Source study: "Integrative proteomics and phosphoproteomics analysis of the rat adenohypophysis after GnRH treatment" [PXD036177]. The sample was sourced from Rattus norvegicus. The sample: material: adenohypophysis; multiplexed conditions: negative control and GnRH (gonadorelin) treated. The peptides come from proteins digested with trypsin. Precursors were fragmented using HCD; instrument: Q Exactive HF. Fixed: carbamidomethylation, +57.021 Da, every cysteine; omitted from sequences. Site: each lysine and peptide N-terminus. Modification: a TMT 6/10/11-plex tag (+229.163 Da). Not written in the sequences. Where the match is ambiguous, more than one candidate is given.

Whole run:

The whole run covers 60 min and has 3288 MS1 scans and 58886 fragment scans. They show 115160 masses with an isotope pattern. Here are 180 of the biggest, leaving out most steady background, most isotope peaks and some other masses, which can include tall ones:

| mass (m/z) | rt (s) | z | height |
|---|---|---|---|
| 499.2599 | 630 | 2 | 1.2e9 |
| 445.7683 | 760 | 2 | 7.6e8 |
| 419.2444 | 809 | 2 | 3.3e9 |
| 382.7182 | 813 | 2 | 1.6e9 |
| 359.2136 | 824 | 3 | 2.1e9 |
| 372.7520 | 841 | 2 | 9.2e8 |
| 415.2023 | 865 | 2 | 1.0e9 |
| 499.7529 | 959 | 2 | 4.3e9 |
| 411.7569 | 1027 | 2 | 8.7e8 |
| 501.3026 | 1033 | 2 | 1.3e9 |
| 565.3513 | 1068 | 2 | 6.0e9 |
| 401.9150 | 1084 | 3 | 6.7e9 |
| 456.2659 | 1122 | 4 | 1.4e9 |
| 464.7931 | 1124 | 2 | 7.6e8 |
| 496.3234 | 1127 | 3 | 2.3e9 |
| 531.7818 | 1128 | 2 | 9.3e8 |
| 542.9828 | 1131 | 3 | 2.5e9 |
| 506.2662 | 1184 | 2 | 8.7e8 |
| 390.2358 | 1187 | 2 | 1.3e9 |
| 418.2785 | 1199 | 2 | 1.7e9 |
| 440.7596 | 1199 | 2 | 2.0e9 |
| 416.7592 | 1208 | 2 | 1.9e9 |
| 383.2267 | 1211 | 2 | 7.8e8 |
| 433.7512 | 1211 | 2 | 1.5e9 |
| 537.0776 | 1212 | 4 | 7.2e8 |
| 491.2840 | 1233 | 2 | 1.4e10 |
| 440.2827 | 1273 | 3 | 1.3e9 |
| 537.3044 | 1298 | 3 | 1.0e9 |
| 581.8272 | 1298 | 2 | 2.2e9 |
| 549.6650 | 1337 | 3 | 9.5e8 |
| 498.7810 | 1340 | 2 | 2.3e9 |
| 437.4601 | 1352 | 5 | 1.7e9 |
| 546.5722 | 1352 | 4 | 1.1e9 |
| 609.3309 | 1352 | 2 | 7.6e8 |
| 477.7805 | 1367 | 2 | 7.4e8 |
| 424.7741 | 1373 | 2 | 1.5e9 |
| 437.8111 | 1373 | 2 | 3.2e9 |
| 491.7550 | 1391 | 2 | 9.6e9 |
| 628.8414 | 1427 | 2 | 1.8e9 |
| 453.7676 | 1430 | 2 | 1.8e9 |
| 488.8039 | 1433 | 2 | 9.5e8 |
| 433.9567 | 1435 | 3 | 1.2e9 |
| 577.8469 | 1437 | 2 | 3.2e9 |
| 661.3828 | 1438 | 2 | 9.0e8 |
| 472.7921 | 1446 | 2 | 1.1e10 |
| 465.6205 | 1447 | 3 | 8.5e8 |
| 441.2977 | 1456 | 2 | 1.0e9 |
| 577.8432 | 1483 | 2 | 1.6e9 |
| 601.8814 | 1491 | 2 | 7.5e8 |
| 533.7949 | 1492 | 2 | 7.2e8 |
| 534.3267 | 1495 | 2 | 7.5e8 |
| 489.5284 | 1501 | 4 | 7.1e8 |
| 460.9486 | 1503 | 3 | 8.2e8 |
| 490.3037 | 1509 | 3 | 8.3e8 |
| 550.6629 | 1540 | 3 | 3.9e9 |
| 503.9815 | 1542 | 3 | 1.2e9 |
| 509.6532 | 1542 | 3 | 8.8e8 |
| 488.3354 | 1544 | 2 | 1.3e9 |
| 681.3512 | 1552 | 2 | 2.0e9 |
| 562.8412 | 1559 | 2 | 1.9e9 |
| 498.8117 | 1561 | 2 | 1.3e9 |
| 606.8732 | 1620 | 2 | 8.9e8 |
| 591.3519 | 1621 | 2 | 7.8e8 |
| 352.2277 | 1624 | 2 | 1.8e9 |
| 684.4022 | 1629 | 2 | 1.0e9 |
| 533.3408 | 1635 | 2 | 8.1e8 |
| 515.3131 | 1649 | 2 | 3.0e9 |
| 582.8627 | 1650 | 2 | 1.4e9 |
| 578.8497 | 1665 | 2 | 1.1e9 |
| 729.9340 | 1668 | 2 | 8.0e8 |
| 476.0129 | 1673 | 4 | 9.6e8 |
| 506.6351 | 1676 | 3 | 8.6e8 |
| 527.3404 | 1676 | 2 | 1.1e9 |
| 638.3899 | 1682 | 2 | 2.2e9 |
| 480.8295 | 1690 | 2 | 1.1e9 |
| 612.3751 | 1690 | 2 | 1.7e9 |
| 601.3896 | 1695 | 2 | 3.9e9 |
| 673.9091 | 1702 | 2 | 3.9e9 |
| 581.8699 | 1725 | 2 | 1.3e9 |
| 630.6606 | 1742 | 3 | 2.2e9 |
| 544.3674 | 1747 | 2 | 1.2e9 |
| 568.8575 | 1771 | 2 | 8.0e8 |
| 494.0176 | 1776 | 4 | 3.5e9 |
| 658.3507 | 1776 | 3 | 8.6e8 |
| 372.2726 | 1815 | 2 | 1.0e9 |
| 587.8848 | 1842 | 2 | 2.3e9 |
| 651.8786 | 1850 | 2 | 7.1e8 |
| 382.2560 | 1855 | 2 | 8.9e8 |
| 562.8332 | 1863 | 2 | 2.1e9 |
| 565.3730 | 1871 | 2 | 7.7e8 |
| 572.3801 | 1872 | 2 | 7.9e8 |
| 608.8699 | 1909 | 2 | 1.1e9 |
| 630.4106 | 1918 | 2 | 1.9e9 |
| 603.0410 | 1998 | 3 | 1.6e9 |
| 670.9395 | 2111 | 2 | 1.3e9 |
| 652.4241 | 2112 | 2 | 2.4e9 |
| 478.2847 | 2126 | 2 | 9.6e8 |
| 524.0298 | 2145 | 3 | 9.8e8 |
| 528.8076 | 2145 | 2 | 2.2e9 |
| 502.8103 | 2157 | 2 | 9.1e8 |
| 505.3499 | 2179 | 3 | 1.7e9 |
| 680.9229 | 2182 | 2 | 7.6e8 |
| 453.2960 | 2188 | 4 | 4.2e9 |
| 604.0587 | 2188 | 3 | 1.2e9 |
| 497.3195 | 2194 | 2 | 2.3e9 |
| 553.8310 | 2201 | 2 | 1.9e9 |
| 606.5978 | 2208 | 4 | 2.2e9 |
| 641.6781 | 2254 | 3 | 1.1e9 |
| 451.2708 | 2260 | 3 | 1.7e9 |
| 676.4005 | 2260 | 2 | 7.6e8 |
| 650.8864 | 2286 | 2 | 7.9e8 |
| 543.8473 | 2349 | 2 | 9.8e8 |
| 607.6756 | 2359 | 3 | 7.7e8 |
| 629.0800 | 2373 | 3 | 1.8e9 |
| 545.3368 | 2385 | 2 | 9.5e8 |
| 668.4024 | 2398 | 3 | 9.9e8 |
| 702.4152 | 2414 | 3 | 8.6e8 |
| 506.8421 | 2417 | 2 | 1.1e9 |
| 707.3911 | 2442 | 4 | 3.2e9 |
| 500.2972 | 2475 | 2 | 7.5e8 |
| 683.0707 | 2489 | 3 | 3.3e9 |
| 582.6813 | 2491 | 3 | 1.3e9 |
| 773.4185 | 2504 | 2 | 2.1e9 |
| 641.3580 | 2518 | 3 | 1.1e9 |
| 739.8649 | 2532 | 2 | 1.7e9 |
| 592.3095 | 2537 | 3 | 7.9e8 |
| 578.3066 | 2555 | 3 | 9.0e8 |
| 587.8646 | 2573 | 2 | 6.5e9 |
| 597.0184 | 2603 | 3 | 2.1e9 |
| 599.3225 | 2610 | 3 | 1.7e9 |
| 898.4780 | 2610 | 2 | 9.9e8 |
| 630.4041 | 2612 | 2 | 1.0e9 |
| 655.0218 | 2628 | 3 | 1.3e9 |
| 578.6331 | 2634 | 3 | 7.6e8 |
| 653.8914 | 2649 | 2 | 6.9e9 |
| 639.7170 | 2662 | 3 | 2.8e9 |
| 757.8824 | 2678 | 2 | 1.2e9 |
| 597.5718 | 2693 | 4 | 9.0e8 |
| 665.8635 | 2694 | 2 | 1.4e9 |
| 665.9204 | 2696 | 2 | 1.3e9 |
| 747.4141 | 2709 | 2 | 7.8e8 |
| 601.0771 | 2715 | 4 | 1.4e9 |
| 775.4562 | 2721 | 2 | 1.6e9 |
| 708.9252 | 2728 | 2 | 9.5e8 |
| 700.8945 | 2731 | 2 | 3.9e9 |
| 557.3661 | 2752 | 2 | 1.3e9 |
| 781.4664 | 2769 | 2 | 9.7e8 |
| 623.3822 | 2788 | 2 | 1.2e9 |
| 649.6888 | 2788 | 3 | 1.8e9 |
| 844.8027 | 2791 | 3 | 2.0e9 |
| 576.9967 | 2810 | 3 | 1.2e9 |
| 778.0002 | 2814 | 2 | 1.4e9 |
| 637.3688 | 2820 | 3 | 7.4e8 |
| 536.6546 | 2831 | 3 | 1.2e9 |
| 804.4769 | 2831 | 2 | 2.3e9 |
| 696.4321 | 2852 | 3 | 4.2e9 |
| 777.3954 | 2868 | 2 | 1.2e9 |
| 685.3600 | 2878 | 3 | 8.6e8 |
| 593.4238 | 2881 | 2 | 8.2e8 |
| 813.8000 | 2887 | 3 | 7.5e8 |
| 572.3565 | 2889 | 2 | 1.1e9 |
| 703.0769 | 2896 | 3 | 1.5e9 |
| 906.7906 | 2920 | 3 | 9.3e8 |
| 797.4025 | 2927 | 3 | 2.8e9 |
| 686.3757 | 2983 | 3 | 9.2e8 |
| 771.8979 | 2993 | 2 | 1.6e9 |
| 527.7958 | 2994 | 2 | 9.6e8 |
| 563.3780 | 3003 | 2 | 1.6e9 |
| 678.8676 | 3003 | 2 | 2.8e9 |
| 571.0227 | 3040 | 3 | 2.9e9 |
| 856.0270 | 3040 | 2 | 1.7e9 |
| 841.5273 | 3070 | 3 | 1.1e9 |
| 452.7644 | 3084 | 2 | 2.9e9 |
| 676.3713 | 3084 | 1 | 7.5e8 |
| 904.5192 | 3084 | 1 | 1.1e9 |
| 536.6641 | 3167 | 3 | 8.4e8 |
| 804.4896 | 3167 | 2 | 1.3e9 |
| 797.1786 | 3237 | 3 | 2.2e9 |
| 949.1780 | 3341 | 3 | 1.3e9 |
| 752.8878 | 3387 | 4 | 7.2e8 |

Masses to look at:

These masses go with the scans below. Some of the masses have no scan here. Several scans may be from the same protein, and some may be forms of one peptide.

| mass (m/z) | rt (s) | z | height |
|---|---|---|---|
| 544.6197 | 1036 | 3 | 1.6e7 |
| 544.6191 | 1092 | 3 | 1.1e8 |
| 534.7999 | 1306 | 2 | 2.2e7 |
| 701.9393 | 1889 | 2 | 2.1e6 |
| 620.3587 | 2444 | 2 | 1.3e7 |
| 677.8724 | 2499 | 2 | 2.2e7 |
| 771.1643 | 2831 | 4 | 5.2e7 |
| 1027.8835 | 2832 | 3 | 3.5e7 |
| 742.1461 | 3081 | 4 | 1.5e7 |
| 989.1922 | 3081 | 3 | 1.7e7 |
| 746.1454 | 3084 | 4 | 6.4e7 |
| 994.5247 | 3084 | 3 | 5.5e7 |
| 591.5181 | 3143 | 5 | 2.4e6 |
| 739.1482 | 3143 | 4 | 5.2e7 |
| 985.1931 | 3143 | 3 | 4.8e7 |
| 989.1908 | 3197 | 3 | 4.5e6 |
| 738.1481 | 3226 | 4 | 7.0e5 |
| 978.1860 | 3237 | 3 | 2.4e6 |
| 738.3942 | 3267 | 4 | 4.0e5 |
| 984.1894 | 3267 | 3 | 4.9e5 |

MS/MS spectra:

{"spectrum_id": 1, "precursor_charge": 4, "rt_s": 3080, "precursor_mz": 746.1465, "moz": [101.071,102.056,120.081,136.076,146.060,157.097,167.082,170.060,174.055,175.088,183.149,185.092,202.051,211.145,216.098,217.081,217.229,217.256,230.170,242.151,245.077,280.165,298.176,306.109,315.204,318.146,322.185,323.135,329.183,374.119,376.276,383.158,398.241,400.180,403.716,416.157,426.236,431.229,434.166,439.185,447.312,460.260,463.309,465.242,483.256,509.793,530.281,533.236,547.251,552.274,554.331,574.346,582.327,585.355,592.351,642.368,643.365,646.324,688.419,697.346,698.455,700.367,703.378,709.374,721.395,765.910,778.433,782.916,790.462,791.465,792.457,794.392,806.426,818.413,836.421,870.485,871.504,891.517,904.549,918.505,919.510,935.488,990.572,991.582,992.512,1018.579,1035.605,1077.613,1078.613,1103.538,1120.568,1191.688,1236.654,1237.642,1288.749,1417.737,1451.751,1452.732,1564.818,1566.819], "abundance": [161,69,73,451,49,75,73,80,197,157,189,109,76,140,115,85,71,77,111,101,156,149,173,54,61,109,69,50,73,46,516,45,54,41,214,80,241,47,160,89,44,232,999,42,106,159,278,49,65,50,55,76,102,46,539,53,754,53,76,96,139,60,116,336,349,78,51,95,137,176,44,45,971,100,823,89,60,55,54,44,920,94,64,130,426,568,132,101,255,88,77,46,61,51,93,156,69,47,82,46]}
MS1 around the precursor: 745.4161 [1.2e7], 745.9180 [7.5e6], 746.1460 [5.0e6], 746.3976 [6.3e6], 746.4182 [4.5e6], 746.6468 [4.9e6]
Fragment matches: y1 +K (376.28) | y2 +S (463.31) | y3 +E (592.35) | y4 +E (721.40) | y5 +D (836.42) | y6 +V (935.49) | y7 +G (992.51) | y8 +Q (1120.57) | y11 +PSL (1417.74) | y11^2+ (709.37) | y12^2+ +L (765.91) | b3 +GNE (530.28) | b4 +I (643.37) | b5 +Y (806.43) | b6 +L (919.51) | b7 +V (1018.58) | b8 +W(+31.99) (1236.65) | b10 +SQ (1451.75) | b11 +L (1564.82) | y3-18 (574.35) | y4-18 (703.38) | y5-18 (818.41) | y8-17 (1103.54) | y8-17^2+ (552.27) | y11-18^2+ (700.37) | a5 (778.43) | a6 (891.52) | int(GV) (157.10) | int(PS-18) (167.08) | int(LP-28) (183.15) | int(PS) (185.09) | int(LP) (211.15) | int(SQ) (216.10) | int(ES) (217.08) | int(QL) (242.15) | int(DE) (245.08) | int(LPS-18) (280.17) | int(LPS) (298.18) | int(W(+31.99)S) (306.11) | int(VW(+31.99)) (318.15) | int(SQL) (329.18) | int(DEE) (374.12) | int(LQGV) (398.24) | int(QGVD) (400.18) | int(W(+31.99)SQ-18) (416.16) | int(SQLP) (426.24) | int(LVW(+31.99)) (431.23) | int(W(+31.99)SQ) (434.17) | int(PSLQG) (483.26) | int(VW(+31.99)SQ) (533.24) | int(W(+31.99)SQL) (547.25) | int(PSLQGV) (582.33) | Imm-Q (101.07) | Imm-E (102.06) | Imm-Y (136.08) | tag ion (230.17)
Proposed peptides:
1. GNEIYLVW(+31.99)SQLPSLQGVDEESK 90%

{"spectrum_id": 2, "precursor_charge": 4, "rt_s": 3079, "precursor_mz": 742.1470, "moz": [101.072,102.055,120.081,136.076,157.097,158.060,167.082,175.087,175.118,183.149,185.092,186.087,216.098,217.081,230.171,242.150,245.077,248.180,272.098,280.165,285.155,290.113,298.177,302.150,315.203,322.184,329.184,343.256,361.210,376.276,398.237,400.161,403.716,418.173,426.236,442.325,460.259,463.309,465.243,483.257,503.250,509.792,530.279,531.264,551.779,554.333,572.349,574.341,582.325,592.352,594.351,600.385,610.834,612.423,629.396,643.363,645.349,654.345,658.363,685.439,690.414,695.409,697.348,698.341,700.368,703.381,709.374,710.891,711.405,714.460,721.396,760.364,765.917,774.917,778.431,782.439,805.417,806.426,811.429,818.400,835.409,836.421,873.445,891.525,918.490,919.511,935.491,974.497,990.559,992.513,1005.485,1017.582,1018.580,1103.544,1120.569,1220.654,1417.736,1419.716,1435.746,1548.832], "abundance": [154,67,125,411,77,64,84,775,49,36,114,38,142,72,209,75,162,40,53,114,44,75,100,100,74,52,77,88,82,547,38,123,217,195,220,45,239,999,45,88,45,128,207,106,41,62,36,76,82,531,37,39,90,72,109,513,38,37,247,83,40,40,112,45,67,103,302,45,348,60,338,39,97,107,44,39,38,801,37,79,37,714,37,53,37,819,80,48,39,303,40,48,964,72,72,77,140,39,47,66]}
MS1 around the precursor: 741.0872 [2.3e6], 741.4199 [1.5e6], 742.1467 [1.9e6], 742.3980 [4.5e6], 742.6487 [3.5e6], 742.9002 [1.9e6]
Relative to scan 1, this peptide measures about 16.00 Da lighter. Recurring here: that scan's y4, y5, y6, y7, y8, y11, y11^2+ and y12^2+. Shifted by that mass: scan 1's b8 to 1220.65, b10 to 1435.75, b11 to 1548.83.
Fragment matches: y1 +K (376.28) | y2 +S (463.31) | y3 +E (592.35) | y4 +E (721.40) | y5 +D (836.42) | y6 +V (935.49) | y7 +G (992.51) | y8 +Q (1120.57) | y11 +PSL (1417.74) | y11^2+ (709.37) | y12^2+ +L (765.92) | y15^2+ +W(+15.99)SQ (974.50) | b3 +GNE (530.28) | b4 +I (643.36) | b5 +Y (806.43) | b6 +L (919.51) | b7 +V (1018.58) | b8 +W(+15.99) (1220.65) | b10 +SQ (1435.75) | b11 +L (1548.83) | y3-18 (574.34) | y4-18 (703.38) | y8-17 (1103.54) | y8-18^2+ (551.78) | y11-18^2+ (700.37) | a5 (778.43) | int(GV) (157.10) | int(PS-18) (167.08) | int(PS) (185.09) | int(QG) (186.09) | int(SQ) (216.10) | int(ES) (217.08) | int(QL) (242.15) | int(DE) (245.08) | int(LPS-18) (280.17) | int(QGV) (285.16) | int(W(+15.99)S) (290.11) | int(LPS) (298.18) | int(VW(+15.99)) (302.15) | int(SQL) (329.18) | int(LQGV) (398.24) | int(W(+15.99)SQ-18) (400.16) | int(W(+15.99)SQ) (418.17) | int(SQLP) (426.24) | int(PSLQG) (483.26) | int(PSLQGV) (582.33) | Imm-Q (101.07) | Imm-E (102.06) | Imm-Y (136.08) | tag ion (230.17)
Proposed peptides:
1. GNEIYLVW(+15.99)SQLPSLQGVDEESK 90%

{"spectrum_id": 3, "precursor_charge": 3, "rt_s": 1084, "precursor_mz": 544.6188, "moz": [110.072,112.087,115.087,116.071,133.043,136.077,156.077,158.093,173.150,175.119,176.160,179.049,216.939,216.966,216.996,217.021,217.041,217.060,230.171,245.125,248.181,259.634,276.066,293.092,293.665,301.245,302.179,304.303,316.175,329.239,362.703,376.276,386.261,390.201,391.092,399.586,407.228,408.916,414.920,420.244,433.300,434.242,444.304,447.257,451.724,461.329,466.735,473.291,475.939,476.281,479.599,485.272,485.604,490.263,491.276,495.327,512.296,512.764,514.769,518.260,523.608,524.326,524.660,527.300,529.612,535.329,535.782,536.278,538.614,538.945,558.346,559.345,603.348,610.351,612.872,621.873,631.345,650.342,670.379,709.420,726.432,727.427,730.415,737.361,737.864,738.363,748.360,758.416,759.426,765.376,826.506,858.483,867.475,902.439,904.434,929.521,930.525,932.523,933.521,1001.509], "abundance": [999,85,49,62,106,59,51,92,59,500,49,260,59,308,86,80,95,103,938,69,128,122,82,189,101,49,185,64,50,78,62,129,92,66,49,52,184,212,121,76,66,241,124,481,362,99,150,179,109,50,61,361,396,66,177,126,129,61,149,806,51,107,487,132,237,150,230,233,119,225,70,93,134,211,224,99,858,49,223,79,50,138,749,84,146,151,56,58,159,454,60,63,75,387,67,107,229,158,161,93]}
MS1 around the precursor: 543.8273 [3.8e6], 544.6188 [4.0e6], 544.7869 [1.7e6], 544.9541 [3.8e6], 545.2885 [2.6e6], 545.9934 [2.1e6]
Fragment matches: y1 +C (179.05) | y2 +N (293.09) | y4 +KN(+0.98) (765.38) | y5 +H (902.44) | y5^2+ (451.72) | y6 +V (1001.51) | b1 +C (390.20) | b2 +Q (518.26) | b3 +I (631.35) | b4 +V (730.42) | b5 +H (867.48) | b5^2+ (434.24) | b6^2+ +K (612.87) | b7^2+ +N(+0.98) (670.38) | y2-17 (276.07) | y3-17 (391.09) | y4-17 (748.36) | a2 (490.26) | a3 (603.35) | p-18^3+ (538.61) | p-17^3+ (538.95) | int(HKN(+0.98)) (610.35) | int(VHKN(+0.98)) (709.42) | Imm-H (110.07) | Imm-C(cam) (133.04) | tag ion (230.17)
Proposed peptides:
1. CQIVHKN(+0.98)NC 98%

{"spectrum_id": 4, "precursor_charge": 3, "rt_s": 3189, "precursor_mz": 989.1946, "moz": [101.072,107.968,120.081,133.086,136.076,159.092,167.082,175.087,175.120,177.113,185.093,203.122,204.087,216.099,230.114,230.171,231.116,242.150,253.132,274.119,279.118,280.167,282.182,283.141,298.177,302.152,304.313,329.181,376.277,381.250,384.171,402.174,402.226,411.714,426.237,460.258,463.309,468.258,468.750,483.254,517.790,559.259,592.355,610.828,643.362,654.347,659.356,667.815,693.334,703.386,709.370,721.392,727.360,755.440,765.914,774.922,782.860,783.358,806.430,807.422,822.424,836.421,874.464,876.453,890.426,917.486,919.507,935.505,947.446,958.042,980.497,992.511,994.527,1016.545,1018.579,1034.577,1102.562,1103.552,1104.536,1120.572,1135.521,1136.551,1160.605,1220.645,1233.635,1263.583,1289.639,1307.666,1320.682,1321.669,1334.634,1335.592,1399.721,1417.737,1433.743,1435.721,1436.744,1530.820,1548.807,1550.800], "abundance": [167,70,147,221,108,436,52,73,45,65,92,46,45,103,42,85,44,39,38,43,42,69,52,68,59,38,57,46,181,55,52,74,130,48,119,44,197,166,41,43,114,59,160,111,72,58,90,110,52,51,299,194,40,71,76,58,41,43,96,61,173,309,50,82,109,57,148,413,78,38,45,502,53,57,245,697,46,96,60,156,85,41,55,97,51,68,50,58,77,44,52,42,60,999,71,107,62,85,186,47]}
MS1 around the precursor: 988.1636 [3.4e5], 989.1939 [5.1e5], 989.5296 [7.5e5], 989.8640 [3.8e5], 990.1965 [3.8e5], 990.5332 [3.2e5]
Fragment matches: none
Proposed peptides: no peptide assigned

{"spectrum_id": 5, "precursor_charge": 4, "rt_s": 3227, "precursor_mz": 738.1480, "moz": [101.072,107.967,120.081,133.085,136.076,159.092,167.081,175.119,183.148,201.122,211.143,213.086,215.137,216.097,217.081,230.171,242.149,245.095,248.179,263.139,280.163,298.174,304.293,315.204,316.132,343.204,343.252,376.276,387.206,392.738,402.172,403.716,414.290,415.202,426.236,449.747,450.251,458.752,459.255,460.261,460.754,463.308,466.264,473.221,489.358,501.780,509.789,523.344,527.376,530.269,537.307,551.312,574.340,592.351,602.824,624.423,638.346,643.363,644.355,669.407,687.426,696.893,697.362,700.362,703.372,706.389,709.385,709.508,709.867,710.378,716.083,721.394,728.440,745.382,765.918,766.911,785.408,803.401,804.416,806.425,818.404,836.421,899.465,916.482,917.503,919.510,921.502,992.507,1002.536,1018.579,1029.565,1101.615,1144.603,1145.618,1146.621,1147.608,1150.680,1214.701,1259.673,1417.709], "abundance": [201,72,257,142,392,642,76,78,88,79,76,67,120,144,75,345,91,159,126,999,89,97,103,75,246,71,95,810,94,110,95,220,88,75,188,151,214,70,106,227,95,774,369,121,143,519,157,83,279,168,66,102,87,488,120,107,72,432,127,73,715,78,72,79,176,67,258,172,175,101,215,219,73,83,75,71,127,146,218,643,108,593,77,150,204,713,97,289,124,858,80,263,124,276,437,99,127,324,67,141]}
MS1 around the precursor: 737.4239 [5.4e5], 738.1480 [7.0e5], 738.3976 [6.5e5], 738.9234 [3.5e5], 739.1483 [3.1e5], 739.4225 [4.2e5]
Relative to scan 2, this peptide measures about 16.00 Da lighter. Shared peaks include scan 2's b7, y1, y2, y3, y4, y5, y7 and y12^2+.
Fragment matches: y1 +K (376.28) | y2 +S (463.31) | y3 +E (592.35) | y4 +E (721.39) | y5 +D (836.42) | y7 +GV (992.51) | y12^2+ (765.92) | b4 (643.36) | b5 +Y (806.43) | b6 +L (919.51) | b7 +V (1018.58) | y3-18 (574.34) | y5-18 (818.40) | y11-18^2+ (700.36) | int(LPS) (298.17) | int(SQLP) (426.24) | Imm-Q (101.07) | Imm-Y (136.08) | Imm-W (159.09) | tag ion (230.17)
Proposed peptides:
1. GNEIYLVWSQLPSLQGVDEESK 99%

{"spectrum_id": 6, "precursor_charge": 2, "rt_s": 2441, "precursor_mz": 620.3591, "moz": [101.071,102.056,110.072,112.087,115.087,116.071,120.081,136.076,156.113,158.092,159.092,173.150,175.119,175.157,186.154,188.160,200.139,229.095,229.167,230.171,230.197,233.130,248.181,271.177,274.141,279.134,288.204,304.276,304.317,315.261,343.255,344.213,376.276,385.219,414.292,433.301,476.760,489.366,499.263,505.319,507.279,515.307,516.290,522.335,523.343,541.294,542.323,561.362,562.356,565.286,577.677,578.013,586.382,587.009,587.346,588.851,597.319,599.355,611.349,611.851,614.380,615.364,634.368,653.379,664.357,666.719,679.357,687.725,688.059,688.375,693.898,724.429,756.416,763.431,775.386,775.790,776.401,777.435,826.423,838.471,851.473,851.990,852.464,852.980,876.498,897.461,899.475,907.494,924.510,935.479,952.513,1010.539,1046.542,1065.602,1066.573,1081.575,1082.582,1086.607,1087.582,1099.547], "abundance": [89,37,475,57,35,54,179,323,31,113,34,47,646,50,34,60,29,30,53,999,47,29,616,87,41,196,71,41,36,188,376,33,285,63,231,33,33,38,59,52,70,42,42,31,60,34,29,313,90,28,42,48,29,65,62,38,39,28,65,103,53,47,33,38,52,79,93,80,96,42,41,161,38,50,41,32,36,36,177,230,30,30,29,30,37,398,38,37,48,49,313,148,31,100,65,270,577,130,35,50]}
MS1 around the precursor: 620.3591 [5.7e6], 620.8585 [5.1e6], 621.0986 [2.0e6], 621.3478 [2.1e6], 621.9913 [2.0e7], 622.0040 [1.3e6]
Fragment matches: y1 +R (175.12) | y2 +I (288.20) | y4 +NN (516.29) | y5 +Y (679.36) | y6 +F (826.42) | y7 +A (897.46) | b1 +L (343.26) | b2 +A (414.29) | b3 +F (561.36) | b4 +Y (724.43) | b5 +N (838.47) | b6 +N (952.51) | b7 +I (1065.60) | y1-17 (158.09) | y2-17 (271.18) | y3-17 (385.22) | y4-17 (499.26) | b6-17 (935.48) | a1 (315.26) | p-18^2+ (611.35) | p-17^2+ (611.85) | Imm-R-17 (112.09) | Imm-F (120.08) | Imm-Y (136.08) | tag ion (230.17)
Proposed peptides:
1. LAFYNNIR 99%

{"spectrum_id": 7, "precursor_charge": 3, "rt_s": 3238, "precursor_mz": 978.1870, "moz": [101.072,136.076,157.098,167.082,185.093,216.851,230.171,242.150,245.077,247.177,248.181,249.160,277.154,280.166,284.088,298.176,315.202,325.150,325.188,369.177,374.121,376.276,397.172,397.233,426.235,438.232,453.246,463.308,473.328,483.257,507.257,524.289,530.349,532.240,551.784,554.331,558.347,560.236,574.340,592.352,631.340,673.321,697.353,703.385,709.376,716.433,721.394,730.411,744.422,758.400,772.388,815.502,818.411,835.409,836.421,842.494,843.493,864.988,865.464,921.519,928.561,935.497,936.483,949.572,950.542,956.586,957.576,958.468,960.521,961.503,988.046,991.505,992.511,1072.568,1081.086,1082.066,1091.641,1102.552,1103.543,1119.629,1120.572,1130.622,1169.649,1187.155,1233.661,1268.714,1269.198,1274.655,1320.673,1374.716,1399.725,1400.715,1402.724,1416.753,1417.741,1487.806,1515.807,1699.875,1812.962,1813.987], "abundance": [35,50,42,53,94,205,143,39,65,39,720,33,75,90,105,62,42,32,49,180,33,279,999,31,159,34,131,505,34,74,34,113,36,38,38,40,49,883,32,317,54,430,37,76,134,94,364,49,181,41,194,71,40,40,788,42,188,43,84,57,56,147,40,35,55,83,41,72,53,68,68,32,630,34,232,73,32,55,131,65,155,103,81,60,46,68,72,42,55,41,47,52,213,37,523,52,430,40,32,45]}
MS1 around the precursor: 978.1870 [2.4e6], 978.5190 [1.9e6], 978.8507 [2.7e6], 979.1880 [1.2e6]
Compared with scan 5, the neutral mass is about 17.02 Da lighter. Recurring here: that scan's y1, y2, y3, y4, y5 and y7.
Fragment matches: y1 +K (376.28) | y2 +S (463.31) | y3 +E (592.35) | y4 +E (721.39) | y5 +D (836.42) | y6 +V (935.50) | y7 +G (992.51) | y8 +Q (1120.57) | y9 +L (1233.66) | y11 +PS (1417.74) | y11^2+ (709.38) | y17^2+ (1072.57) | b9 (1274.66) | b10 +Q (1402.72) | b11 +L (1515.81) | b14 +PSL (1812.96) | y3-18 (574.34) | y4-18 (703.39) | y5-18 (818.41) | y8-18 (1102.55) | y8-17 (1103.54) | y8-18^2+ (551.78) | y11-18 (1399.73) | y11-17 (1400.72) | a11 (1487.81) | int(LPS-18) (280.17) | int(LPS) (298.18) | int(DEE) (374.12) | int(SQLP) (426.24) | int(PSLQG) (483.26) | Imm-Q (101.07) | Imm-Y (136.08) | tag ion (230.17)
Proposed peptides:
1. GN(-17.03)EIYLVWSQLPSLQGVDEESK 60%
2. GNEIYLVWSQ(-17.03)LPSLQGVDEESK 5%

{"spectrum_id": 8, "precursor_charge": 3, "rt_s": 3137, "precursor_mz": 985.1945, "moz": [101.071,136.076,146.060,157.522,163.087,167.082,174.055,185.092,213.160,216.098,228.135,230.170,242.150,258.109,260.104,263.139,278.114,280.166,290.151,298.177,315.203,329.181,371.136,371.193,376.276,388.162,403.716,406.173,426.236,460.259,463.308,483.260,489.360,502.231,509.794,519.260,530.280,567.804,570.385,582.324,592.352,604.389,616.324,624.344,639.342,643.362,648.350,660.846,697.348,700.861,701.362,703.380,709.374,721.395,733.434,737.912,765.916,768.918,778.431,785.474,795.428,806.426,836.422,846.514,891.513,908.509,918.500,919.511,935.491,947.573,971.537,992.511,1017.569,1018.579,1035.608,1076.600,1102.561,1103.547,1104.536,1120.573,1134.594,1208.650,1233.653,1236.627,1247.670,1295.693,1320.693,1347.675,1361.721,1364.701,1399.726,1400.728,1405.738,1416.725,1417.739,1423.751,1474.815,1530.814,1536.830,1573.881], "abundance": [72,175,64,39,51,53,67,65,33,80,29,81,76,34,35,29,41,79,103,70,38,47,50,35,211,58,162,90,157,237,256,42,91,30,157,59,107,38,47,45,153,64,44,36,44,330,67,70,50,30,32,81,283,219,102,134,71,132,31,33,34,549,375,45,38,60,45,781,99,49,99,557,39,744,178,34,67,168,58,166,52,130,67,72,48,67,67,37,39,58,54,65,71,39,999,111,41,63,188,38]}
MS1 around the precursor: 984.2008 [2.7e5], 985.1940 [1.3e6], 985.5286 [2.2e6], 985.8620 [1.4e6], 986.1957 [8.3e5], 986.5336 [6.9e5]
Against scan 5, the neutral mass is about 4.00 Da heavier. Recurring here: scan 5's b7, y1, y2, y3, y4, y5, y7 and y12^2+.
Fragment matches: y1 +K (376.28) | y2 +S (463.31) | y3 +E (592.35) | y4 +E (721.40) | y5 +D (836.42) | y6 +V (935.49) | y7 +G (992.51) | y8 +Q (1120.57) | y9 +L (1233.65) | y10 +S (1320.69) | y10^2+ (660.85) | y11 +P (1417.74) | y11^2+ (709.37) | y12 +L (1530.81) | y12^2+ (765.92) | b3 +GNE (530.28) | b4 +I (643.36) | b5 +Y (806.43) | b6 +L (919.51) | b7 +V (1018.58) | b8 +W(+3.99) (1208.65) | b9 +S (1295.69) | b10 +Q (1423.75) | b11 +L (1536.83) | y4-18 (703.38) | y8-18 (1102.56) | y8-17 (1103.55) | y11-18 (1399.73) | y11-17^2+ (700.86) | b10-18 (1405.74) | a5 (778.43) | a6 (891.51) | int(PS-18) (167.08) | int(PS) (185.09) | int(LV) (213.16) | int(SQ) (216.10) | int(QL) (242.15) | int(W(+3.99)S-18) (260.10) | int(W(+3.99)S) (278.11) | int(LPS-18) (280.17) | int(VW(+3.99)) (290.15) | int(LPS) (298.18) | int(SQL) (329.18) | int(W(+3.99)SQ-18) (388.16) | int(W(+3.99)SQ) (406.17) | int(SQLP) (426.24) | int(PSLQG) (483.26) | int(W(+3.99)SQL) (519.26) | int(PSLQGV) (582.32) | Imm-Q (101.07) | Imm-Y (136.08) | tag ion (230.17) | y11-17^2+ isotope (701.36) | y11-18 isotope (1400.73)
Proposed peptides:
1. GNEIYLVW(+3.99)SQLPSLQGVDEESK 90%

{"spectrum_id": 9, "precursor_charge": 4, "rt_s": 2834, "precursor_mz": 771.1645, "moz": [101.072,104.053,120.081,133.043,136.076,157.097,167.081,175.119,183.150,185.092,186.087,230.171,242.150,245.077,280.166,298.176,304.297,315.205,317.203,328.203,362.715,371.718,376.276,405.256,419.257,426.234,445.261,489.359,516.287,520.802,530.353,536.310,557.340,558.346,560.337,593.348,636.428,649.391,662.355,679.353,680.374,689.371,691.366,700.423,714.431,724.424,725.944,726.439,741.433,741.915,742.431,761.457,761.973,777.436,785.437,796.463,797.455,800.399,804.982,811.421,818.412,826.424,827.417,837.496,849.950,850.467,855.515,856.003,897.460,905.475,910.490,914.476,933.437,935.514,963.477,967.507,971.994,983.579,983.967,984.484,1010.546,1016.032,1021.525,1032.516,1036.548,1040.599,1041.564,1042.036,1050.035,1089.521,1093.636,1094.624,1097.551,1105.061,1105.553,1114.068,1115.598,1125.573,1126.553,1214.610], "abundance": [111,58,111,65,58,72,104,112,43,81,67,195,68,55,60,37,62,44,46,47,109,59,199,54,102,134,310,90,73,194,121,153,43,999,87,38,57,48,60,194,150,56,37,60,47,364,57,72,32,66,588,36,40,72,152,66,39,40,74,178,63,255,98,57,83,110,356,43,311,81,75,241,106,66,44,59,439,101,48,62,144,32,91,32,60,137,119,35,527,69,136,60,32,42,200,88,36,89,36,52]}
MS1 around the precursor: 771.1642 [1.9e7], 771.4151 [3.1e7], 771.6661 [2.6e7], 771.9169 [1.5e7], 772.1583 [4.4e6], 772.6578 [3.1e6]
Relative to scan 6, the neutral mass is about 1841.93 Da heavier. The peaks in common include that scan's y1, y4, y5, y6 and y7.
Fragment matches: y1 +R (175.12) | y4 +NNI (516.29) | y5 +Y (679.35) | y6 +F (826.42) | y7 +A (897.46) | y8 +L (1010.55) | y9 +D (1125.57) | y10^2+ +K (741.92) | y11^2+ +S (785.44) | y12^2+ +E (849.95) | y13^2+ +E (914.48) | y14^2+ +D (971.99) | y15^2+ +V (1021.53) | y16^2+ +G (1050.04) | y17^2+ +Q (1114.07) | b1 +S (317.20) | b2 +Q (445.26) | b3 +L (558.35) | b5 +PS (742.43) | b6 +L (855.52) | b7 +Q (983.58) | b8 +G (1040.60) | b15^2+ (1036.55) | y13-18^2+ (905.48) | y14-17^2+ (963.48) | y17-18^2+ (1105.06) | y17-17^2+ (1105.55) | b5-18 (724.42) | b6-18 (837.50) | a3 (530.35) | a5 (714.43) | int(GV) (157.10) | int(PS-18) (167.08) | int(PS) (185.09) | int(QG) (186.09) | int(QL) (242.15) | int(DE) (245.08) | int(LPS-18) (280.17) | int(LPS) (298.18) | int(QLPS) (426.23) | int(ESKD) (689.37) | Imm-Q (101.07) | Imm-F (120.08) | Imm-Y (136.08) | tag ion (230.17)
Proposed peptides:
1. SQLPSLQGVDEESKDLAFYNNIR 99%

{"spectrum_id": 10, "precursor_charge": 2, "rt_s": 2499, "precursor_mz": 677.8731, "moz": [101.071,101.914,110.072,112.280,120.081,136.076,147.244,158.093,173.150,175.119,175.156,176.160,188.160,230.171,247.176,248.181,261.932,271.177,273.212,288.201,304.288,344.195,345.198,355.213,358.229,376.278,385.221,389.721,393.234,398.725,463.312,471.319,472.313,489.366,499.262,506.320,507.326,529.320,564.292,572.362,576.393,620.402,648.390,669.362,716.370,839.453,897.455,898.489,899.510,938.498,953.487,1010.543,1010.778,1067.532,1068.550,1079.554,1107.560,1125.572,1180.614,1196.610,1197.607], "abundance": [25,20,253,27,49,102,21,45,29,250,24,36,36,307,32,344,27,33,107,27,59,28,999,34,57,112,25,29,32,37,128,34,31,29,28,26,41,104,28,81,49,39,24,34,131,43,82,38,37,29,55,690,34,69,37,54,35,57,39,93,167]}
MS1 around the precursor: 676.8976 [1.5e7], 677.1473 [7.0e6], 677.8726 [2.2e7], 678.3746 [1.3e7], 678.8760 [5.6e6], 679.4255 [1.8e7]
Against scan 6, the neutral mass is about 115.03 Da heavier. The peaks in common include scan 6's y1, y2 and y7. Shifted by that mass: scan 6's b2 to 529.32 (b3 here), b4 to 839.45 (b5 here), b5 to 953.49 (b6 here), b6 to 1067.53 (b7 here), b7 to 1180.61 (b8 here).
Fragment matches: y1 +R (175.12) | y2 +I (288.20) | y7 (897.46) | y8 +L (1010.54) | b1 +D (345.20) | b3 +LA (529.32) | b5 +FY (839.45) | b6 +N (953.49) | b7 +N (1067.53) | b8 +I (1180.61) | y1-17 (158.09) | y2-17 (271.18) | y3-17 (385.22) | y4-17 (499.26) | p-17^2+ (669.36) | Imm-F (120.08) | Imm-Y (136.08) | tag ion (230.17)
Proposed peptides:
1. DLAFYNNIR 99%

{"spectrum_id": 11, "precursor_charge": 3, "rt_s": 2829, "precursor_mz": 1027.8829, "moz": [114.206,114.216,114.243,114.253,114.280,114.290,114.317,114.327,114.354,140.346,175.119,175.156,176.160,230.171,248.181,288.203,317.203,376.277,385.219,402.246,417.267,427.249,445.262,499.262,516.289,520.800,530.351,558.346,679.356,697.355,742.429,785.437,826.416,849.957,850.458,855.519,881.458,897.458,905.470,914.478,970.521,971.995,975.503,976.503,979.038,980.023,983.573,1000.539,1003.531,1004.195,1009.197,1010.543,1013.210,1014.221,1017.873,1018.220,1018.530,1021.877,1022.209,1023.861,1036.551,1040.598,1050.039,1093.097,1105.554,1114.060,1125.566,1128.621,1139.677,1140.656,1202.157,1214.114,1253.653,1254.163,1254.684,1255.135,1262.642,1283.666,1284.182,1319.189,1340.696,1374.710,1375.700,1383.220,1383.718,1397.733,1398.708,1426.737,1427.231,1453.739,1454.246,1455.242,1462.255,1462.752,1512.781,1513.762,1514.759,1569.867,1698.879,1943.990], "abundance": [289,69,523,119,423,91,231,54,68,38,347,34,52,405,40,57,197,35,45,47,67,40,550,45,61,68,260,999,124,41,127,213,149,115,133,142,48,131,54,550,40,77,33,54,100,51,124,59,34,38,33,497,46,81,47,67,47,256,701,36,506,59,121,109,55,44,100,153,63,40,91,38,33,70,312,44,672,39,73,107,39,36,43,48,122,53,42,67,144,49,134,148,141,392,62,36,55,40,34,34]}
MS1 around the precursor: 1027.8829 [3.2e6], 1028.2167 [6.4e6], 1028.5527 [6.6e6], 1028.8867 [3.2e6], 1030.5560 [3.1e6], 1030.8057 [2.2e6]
The same neutral mass as scan 9, at another charge and at about the same time. The peaks in common include that scan's y8, y9, y11^2+, y12^2+, y13^2+, y14^2+, y16^2+ and y17^2+.
Fragment matches: y1 +R (175.12) | y2 +I (288.20) | y3 +N (402.25) | y4 +N (516.29) | y5 +Y (679.36) | y6 +F (826.42) | y7 +A (897.46) | y8 +L (1010.54) | y9 +D (1125.57) | y11 +SK (1569.87) | y11^2+ (785.44) | y12 +E (1698.88) | y12^2+ (849.96) | y13^2+ +E (914.48) | y14^2+ +D (972.00) | y16^2+ +GV (1050.04) | y17^2+ +Q (1114.06) | y19^2+ +SL (1214.11) | y20^2+ +P (1262.64) | y21^2+ +L (1319.19) | y22^2+ +Q (1383.22) | b1 +S (317.20) | b2 +Q (445.26) | b3 +L (558.35) | b5 +PS (742.43) | b6 +L (855.52) | b7 +Q (983.57) | b8 +G (1040.60) | b9 +V (1139.68) | b10 +D (1254.68) | b11 +E (1383.72) | b12 +E (1512.78) | b14^2+ +SK (979.04) | b15^2+ +D (1036.55) | b16^2+ +L (1093.10) | b17^2+ +A (1128.62) | b18^2+ +F (1202.16) | b19^2+ +Y (1283.67) | b20^2+ +N (1340.70) | b21^2+ +N (1397.73) | b22^2+ +I (1454.25) | y3-17 (385.22) | y4-17 (499.26) | y13-18^2+ (905.47) | y17-17^2+ (1105.55) | y20-18^2+ (1253.65) | y22-17^2+ (1374.71) | b2-18 (427.25) | b14-17^2+ (970.52) | a2 (417.27) | a3 (530.35) | p-18^3+ (1021.88) | p-17^3+ (1022.21) | tag ion (230.17) | y12^2+ isotope (850.46) | y20-18^2+ isotope (1254.16)
Proposed peptides:
1. SQLPSLQGVDEESKDLAFYNNIR 99%

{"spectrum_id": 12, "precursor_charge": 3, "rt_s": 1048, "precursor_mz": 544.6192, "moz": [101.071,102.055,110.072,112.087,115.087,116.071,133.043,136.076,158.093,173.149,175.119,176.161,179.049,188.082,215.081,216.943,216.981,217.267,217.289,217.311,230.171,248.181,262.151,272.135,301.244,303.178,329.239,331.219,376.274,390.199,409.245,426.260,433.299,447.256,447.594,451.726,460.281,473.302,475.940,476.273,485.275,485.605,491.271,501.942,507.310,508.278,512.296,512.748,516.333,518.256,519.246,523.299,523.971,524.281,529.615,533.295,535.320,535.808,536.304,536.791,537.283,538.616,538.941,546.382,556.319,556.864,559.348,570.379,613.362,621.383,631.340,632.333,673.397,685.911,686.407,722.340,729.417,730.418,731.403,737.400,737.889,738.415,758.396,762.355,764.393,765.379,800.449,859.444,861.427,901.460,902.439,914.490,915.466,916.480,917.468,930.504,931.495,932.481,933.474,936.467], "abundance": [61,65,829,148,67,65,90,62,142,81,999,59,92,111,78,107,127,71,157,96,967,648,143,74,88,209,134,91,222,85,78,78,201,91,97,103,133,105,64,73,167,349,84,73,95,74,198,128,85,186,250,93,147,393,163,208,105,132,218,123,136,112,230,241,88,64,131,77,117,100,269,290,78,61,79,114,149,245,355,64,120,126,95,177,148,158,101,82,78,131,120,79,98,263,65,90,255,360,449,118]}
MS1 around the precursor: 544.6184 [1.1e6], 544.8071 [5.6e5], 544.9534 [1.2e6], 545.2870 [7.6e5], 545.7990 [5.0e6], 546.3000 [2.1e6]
Fragment matches: y1 +C (179.05) | y4 +KNN (764.39) | y5 +H (901.46) | b1 +C (390.20) | b2 +Q(+0.98) (519.25) | b3 +I (632.33) | b4 +V (731.40) | b6^2+ +HK (613.36) | p-18^3+ (538.62) | p-17^3+ (538.94) | Imm-H (110.07) | Imm-C(cam) (133.04) | tag ion (230.17)
Proposed peptides:
1. CQ(+0.98)IVHKNNC 55%
2. CQIVHKNN(+0.98)C 10%

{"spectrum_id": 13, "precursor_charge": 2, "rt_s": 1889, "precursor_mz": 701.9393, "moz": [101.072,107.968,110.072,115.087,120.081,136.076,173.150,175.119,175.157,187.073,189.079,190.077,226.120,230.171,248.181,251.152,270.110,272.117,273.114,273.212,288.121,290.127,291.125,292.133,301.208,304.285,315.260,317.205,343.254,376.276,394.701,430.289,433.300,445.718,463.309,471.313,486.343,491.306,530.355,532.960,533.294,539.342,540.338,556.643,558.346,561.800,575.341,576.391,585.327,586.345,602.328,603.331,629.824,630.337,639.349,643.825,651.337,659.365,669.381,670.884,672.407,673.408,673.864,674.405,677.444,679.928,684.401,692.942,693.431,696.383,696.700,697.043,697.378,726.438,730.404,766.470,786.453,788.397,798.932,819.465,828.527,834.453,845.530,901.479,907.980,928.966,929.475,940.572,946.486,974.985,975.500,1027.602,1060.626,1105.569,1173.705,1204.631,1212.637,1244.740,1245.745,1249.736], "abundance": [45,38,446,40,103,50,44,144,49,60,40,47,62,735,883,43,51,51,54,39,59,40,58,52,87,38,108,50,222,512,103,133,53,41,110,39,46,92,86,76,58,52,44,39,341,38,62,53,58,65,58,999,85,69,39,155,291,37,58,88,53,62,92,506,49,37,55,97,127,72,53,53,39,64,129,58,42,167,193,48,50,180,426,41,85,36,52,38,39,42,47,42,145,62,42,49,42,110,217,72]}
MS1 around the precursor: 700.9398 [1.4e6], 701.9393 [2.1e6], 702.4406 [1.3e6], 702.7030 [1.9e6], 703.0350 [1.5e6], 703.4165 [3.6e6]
Fragment matches: y1 +K (376.28) | y2 +S (463.31) | y3 +L (576.39) | y4 +T (677.44) | y6 +PA (845.53) | y8 +SQ (1060.63) | b1 +L (343.25) | b2 +S (430.29) | b3 +Q (558.35) | b5 +PA (726.44) | b7 +TL (940.57) | b8 +S (1027.60) | b3-18 (540.34) | a1 (315.26) | a3 (530.36) | p-18^2+ (692.94) | p-17^2+ (693.43) | Imm-Q (101.07) | tag ion (230.17)
Proposed peptides:
1. LSQPATLSK 99%

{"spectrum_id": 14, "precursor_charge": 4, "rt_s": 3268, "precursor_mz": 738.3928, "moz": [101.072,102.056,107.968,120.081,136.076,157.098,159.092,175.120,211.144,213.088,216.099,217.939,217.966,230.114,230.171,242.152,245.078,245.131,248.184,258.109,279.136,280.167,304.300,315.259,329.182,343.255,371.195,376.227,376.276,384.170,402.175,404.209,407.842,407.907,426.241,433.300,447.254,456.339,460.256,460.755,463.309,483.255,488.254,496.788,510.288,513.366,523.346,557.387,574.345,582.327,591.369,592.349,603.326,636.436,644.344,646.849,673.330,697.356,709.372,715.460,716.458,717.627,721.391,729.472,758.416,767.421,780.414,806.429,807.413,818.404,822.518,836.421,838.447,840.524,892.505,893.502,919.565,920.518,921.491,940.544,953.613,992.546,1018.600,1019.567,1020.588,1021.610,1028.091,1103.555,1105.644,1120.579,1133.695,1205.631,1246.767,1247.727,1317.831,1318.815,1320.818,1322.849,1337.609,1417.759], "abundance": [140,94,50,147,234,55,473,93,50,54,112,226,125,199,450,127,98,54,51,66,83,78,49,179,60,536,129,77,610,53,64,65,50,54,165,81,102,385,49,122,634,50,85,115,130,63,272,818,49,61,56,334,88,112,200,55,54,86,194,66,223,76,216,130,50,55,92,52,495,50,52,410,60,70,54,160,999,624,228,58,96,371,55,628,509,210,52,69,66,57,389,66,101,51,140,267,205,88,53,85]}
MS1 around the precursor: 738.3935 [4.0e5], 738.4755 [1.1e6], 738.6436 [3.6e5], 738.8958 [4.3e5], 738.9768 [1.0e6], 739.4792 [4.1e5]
Against scan 5, this peptide measures about 0.98 Da heavier. Shared peaks include that scan's y1, y2, y3, y4 and y5. Shifted by that mass: scan 5's b4 to 644.34, b5 to 807.41, b7 to 1019.57.
Fragment matches: y1 +K (376.28) | y2 +S (463.31) | y3 +E (592.35) | y4 +E (721.39) | y5 +D (836.42) | y8 +QGV (1120.58) | y11 +PSL (1417.76) | y11^2+ (709.37) | b4 (644.34) | b5 +Y (807.41) | b7 +LV (1019.57) | b8 +W (1205.63) | y3-18 (574.35) | y5-18 (818.40) | y7-17^2+ (488.25) | y8-17 (1103.56) | int(SQL) (329.18) | int(YLV) (376.23) | int(WSQ-18) (384.17) | int(WSQ) (402.18) | int(PSLQG) (483.26) | int(PSLQGV) (582.33) | Imm-Q (101.07) | Imm-E (102.06) | Imm-Y (136.08) | Imm-W (159.09) | tag ion (230.17)
Proposed peptides:
1. GN(+0.98)EIYLVWSQLPSLQGVDEESK 95%

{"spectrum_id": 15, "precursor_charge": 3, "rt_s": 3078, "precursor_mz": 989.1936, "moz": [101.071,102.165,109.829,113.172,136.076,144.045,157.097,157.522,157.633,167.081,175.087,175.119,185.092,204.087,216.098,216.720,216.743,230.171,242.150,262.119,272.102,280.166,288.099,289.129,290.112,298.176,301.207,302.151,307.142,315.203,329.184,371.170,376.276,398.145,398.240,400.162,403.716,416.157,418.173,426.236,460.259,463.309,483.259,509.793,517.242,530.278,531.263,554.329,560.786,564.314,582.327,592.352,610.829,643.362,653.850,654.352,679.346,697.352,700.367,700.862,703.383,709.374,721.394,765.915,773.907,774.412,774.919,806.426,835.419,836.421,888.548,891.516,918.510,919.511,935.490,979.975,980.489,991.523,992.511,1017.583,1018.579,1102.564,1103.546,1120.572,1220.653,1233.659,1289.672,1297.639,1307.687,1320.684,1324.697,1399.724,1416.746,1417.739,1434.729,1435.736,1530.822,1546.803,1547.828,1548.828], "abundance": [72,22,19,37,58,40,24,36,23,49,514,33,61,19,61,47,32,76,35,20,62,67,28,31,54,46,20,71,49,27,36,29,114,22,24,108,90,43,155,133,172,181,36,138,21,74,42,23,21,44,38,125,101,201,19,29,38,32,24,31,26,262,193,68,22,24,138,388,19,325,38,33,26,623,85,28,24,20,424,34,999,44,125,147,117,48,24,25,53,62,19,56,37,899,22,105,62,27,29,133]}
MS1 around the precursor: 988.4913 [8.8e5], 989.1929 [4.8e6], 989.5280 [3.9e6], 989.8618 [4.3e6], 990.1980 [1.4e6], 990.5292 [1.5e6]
Same neutral mass as scan 2, in a different charge state and at about the same time. Recurring here: that scan's y4, y5, y6, y7, y8, y11, y11^2+ and y12^2+.
Fragment matches: y1 +K (376.28) | y2 +S (463.31) | y3 +E (592.35) | y4 +E (721.39) | y5 +D (836.42) | y6 +V (935.49) | y7 +G (992.51) | y8 +Q (1120.57) | y8^2+ (560.79) | y9 +L (1233.66) | y10 +S (1320.68) | y11 +P (1417.74) | y11^2+ (709.37) | y12 +L (1530.82) | y12^2+ (765.92) | b3 +GNE (530.28) | b4 +I (643.36) | b5 +Y (806.43) | b6 +L (919.51) | b7 +V (1018.58) | b8 +W(+15.99) (1220.65) | b9 +S (1307.69) | b10 +Q (1435.74) | b11 +L (1548.83) | y4-18 (703.38) | y8-18 (1102.56) | y8-17 (1103.55) | y11-18 (1399.72) | y11-18^2+ (700.37) | y11-17^2+ (700.86) | b9-18 (1289.67) | a6 (891.52) | int(GV) (157.10) | int(PS-18) (167.08) | int(PS) (185.09) | int(SQ) (216.10) | int(QL) (242.15) | int(W(+15.99)S-28) (262.12) | int(W(+15.99)S-18) (272.10) | int(LPS-18) (280.17) | int(W(+15.99)S) (290.11) | int(LPS) (298.18) | int(VW(+15.99)) (302.15) | int(SQL) (329.18) | int(LQGV) (398.24) | int(W(+15.99)SQ-18) (400.16) | int(W(+15.99)SQ) (418.17) | int(SQLP) (426.24) | int(PSLQG) (483.26) | int(VW(+15.99)SQ) (517.24) | int(PSLQGV) (582.33) | Imm-Q (101.07) | Imm-Y (136.08) | tag ion (230.17)
Proposed peptides:
1. GNEIYLVW(+15.99)SQLPSLQGVDEESK 90%

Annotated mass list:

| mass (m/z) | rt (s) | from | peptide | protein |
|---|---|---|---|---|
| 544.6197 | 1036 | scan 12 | CQ(+0.98)IVHKNNC (uncertain) | Prl, if the peptide is right |
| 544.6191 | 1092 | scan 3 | CQIVHKN(+0.98)NC | Prl |
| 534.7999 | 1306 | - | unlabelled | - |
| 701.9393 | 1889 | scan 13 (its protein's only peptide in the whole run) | LSQPATLSK | Proc (rests on one peptide) |
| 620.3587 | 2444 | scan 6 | LAFYNNIR | Prl |
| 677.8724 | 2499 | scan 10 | DLAFYNNIR | Prl |
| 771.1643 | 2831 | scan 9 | SQLPSLQGVDEESKDLAFYNNIR | Prl |
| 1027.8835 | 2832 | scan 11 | SQLPSLQGVDEESKDLAFYNNIR | Prl |
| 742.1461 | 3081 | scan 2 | GNEIYLVW(+15.99)SQLPSLQGVDEESK | Prl |
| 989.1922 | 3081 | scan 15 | GNEIYLVW(+15.99)SQLPSLQGVDEESK | Prl |
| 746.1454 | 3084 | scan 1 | GNEIYLVW(+31.99)SQLPSLQGVDEESK | Prl |
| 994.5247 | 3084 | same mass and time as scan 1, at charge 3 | GNEIYLVW(+31.99)SQLPSLQGVDEESK | Prl |
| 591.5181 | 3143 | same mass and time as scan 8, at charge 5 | GNEIYLVW(+3.99)SQLPSLQGVDEESK | Prl |
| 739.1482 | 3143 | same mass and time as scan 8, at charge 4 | GNEIYLVW(+3.99)SQLPSLQGVDEESK | Prl |
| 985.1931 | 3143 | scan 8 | GNEIYLVW(+3.99)SQLPSLQGVDEESK | Prl |
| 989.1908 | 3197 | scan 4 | unlabelled | - |
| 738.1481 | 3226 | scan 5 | GNEIYLVWSQLPSLQGVDEESK | Prl |
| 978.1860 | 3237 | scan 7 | GN(-17.03)EIYLVWSQLPSLQGVDEESK (uncertain) | Prl, if the peptide is right |
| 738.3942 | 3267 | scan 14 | GN(+0.98)EIYLVWSQLPSLQGVDEESK | Prl |
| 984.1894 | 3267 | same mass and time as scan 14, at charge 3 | GN(+0.98)EIYLVWSQLPSLQGVDEESK | Prl |

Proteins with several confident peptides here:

- Scans 1, 2, 3, 5, 6, 8, 9, 10, 11, 14 and 15: 5 peptides of Prolactin (Prl, P01237). These scans cover residues 170-200 and 218-226 of its 226 residues. Scans 7 and 12 may belong here too.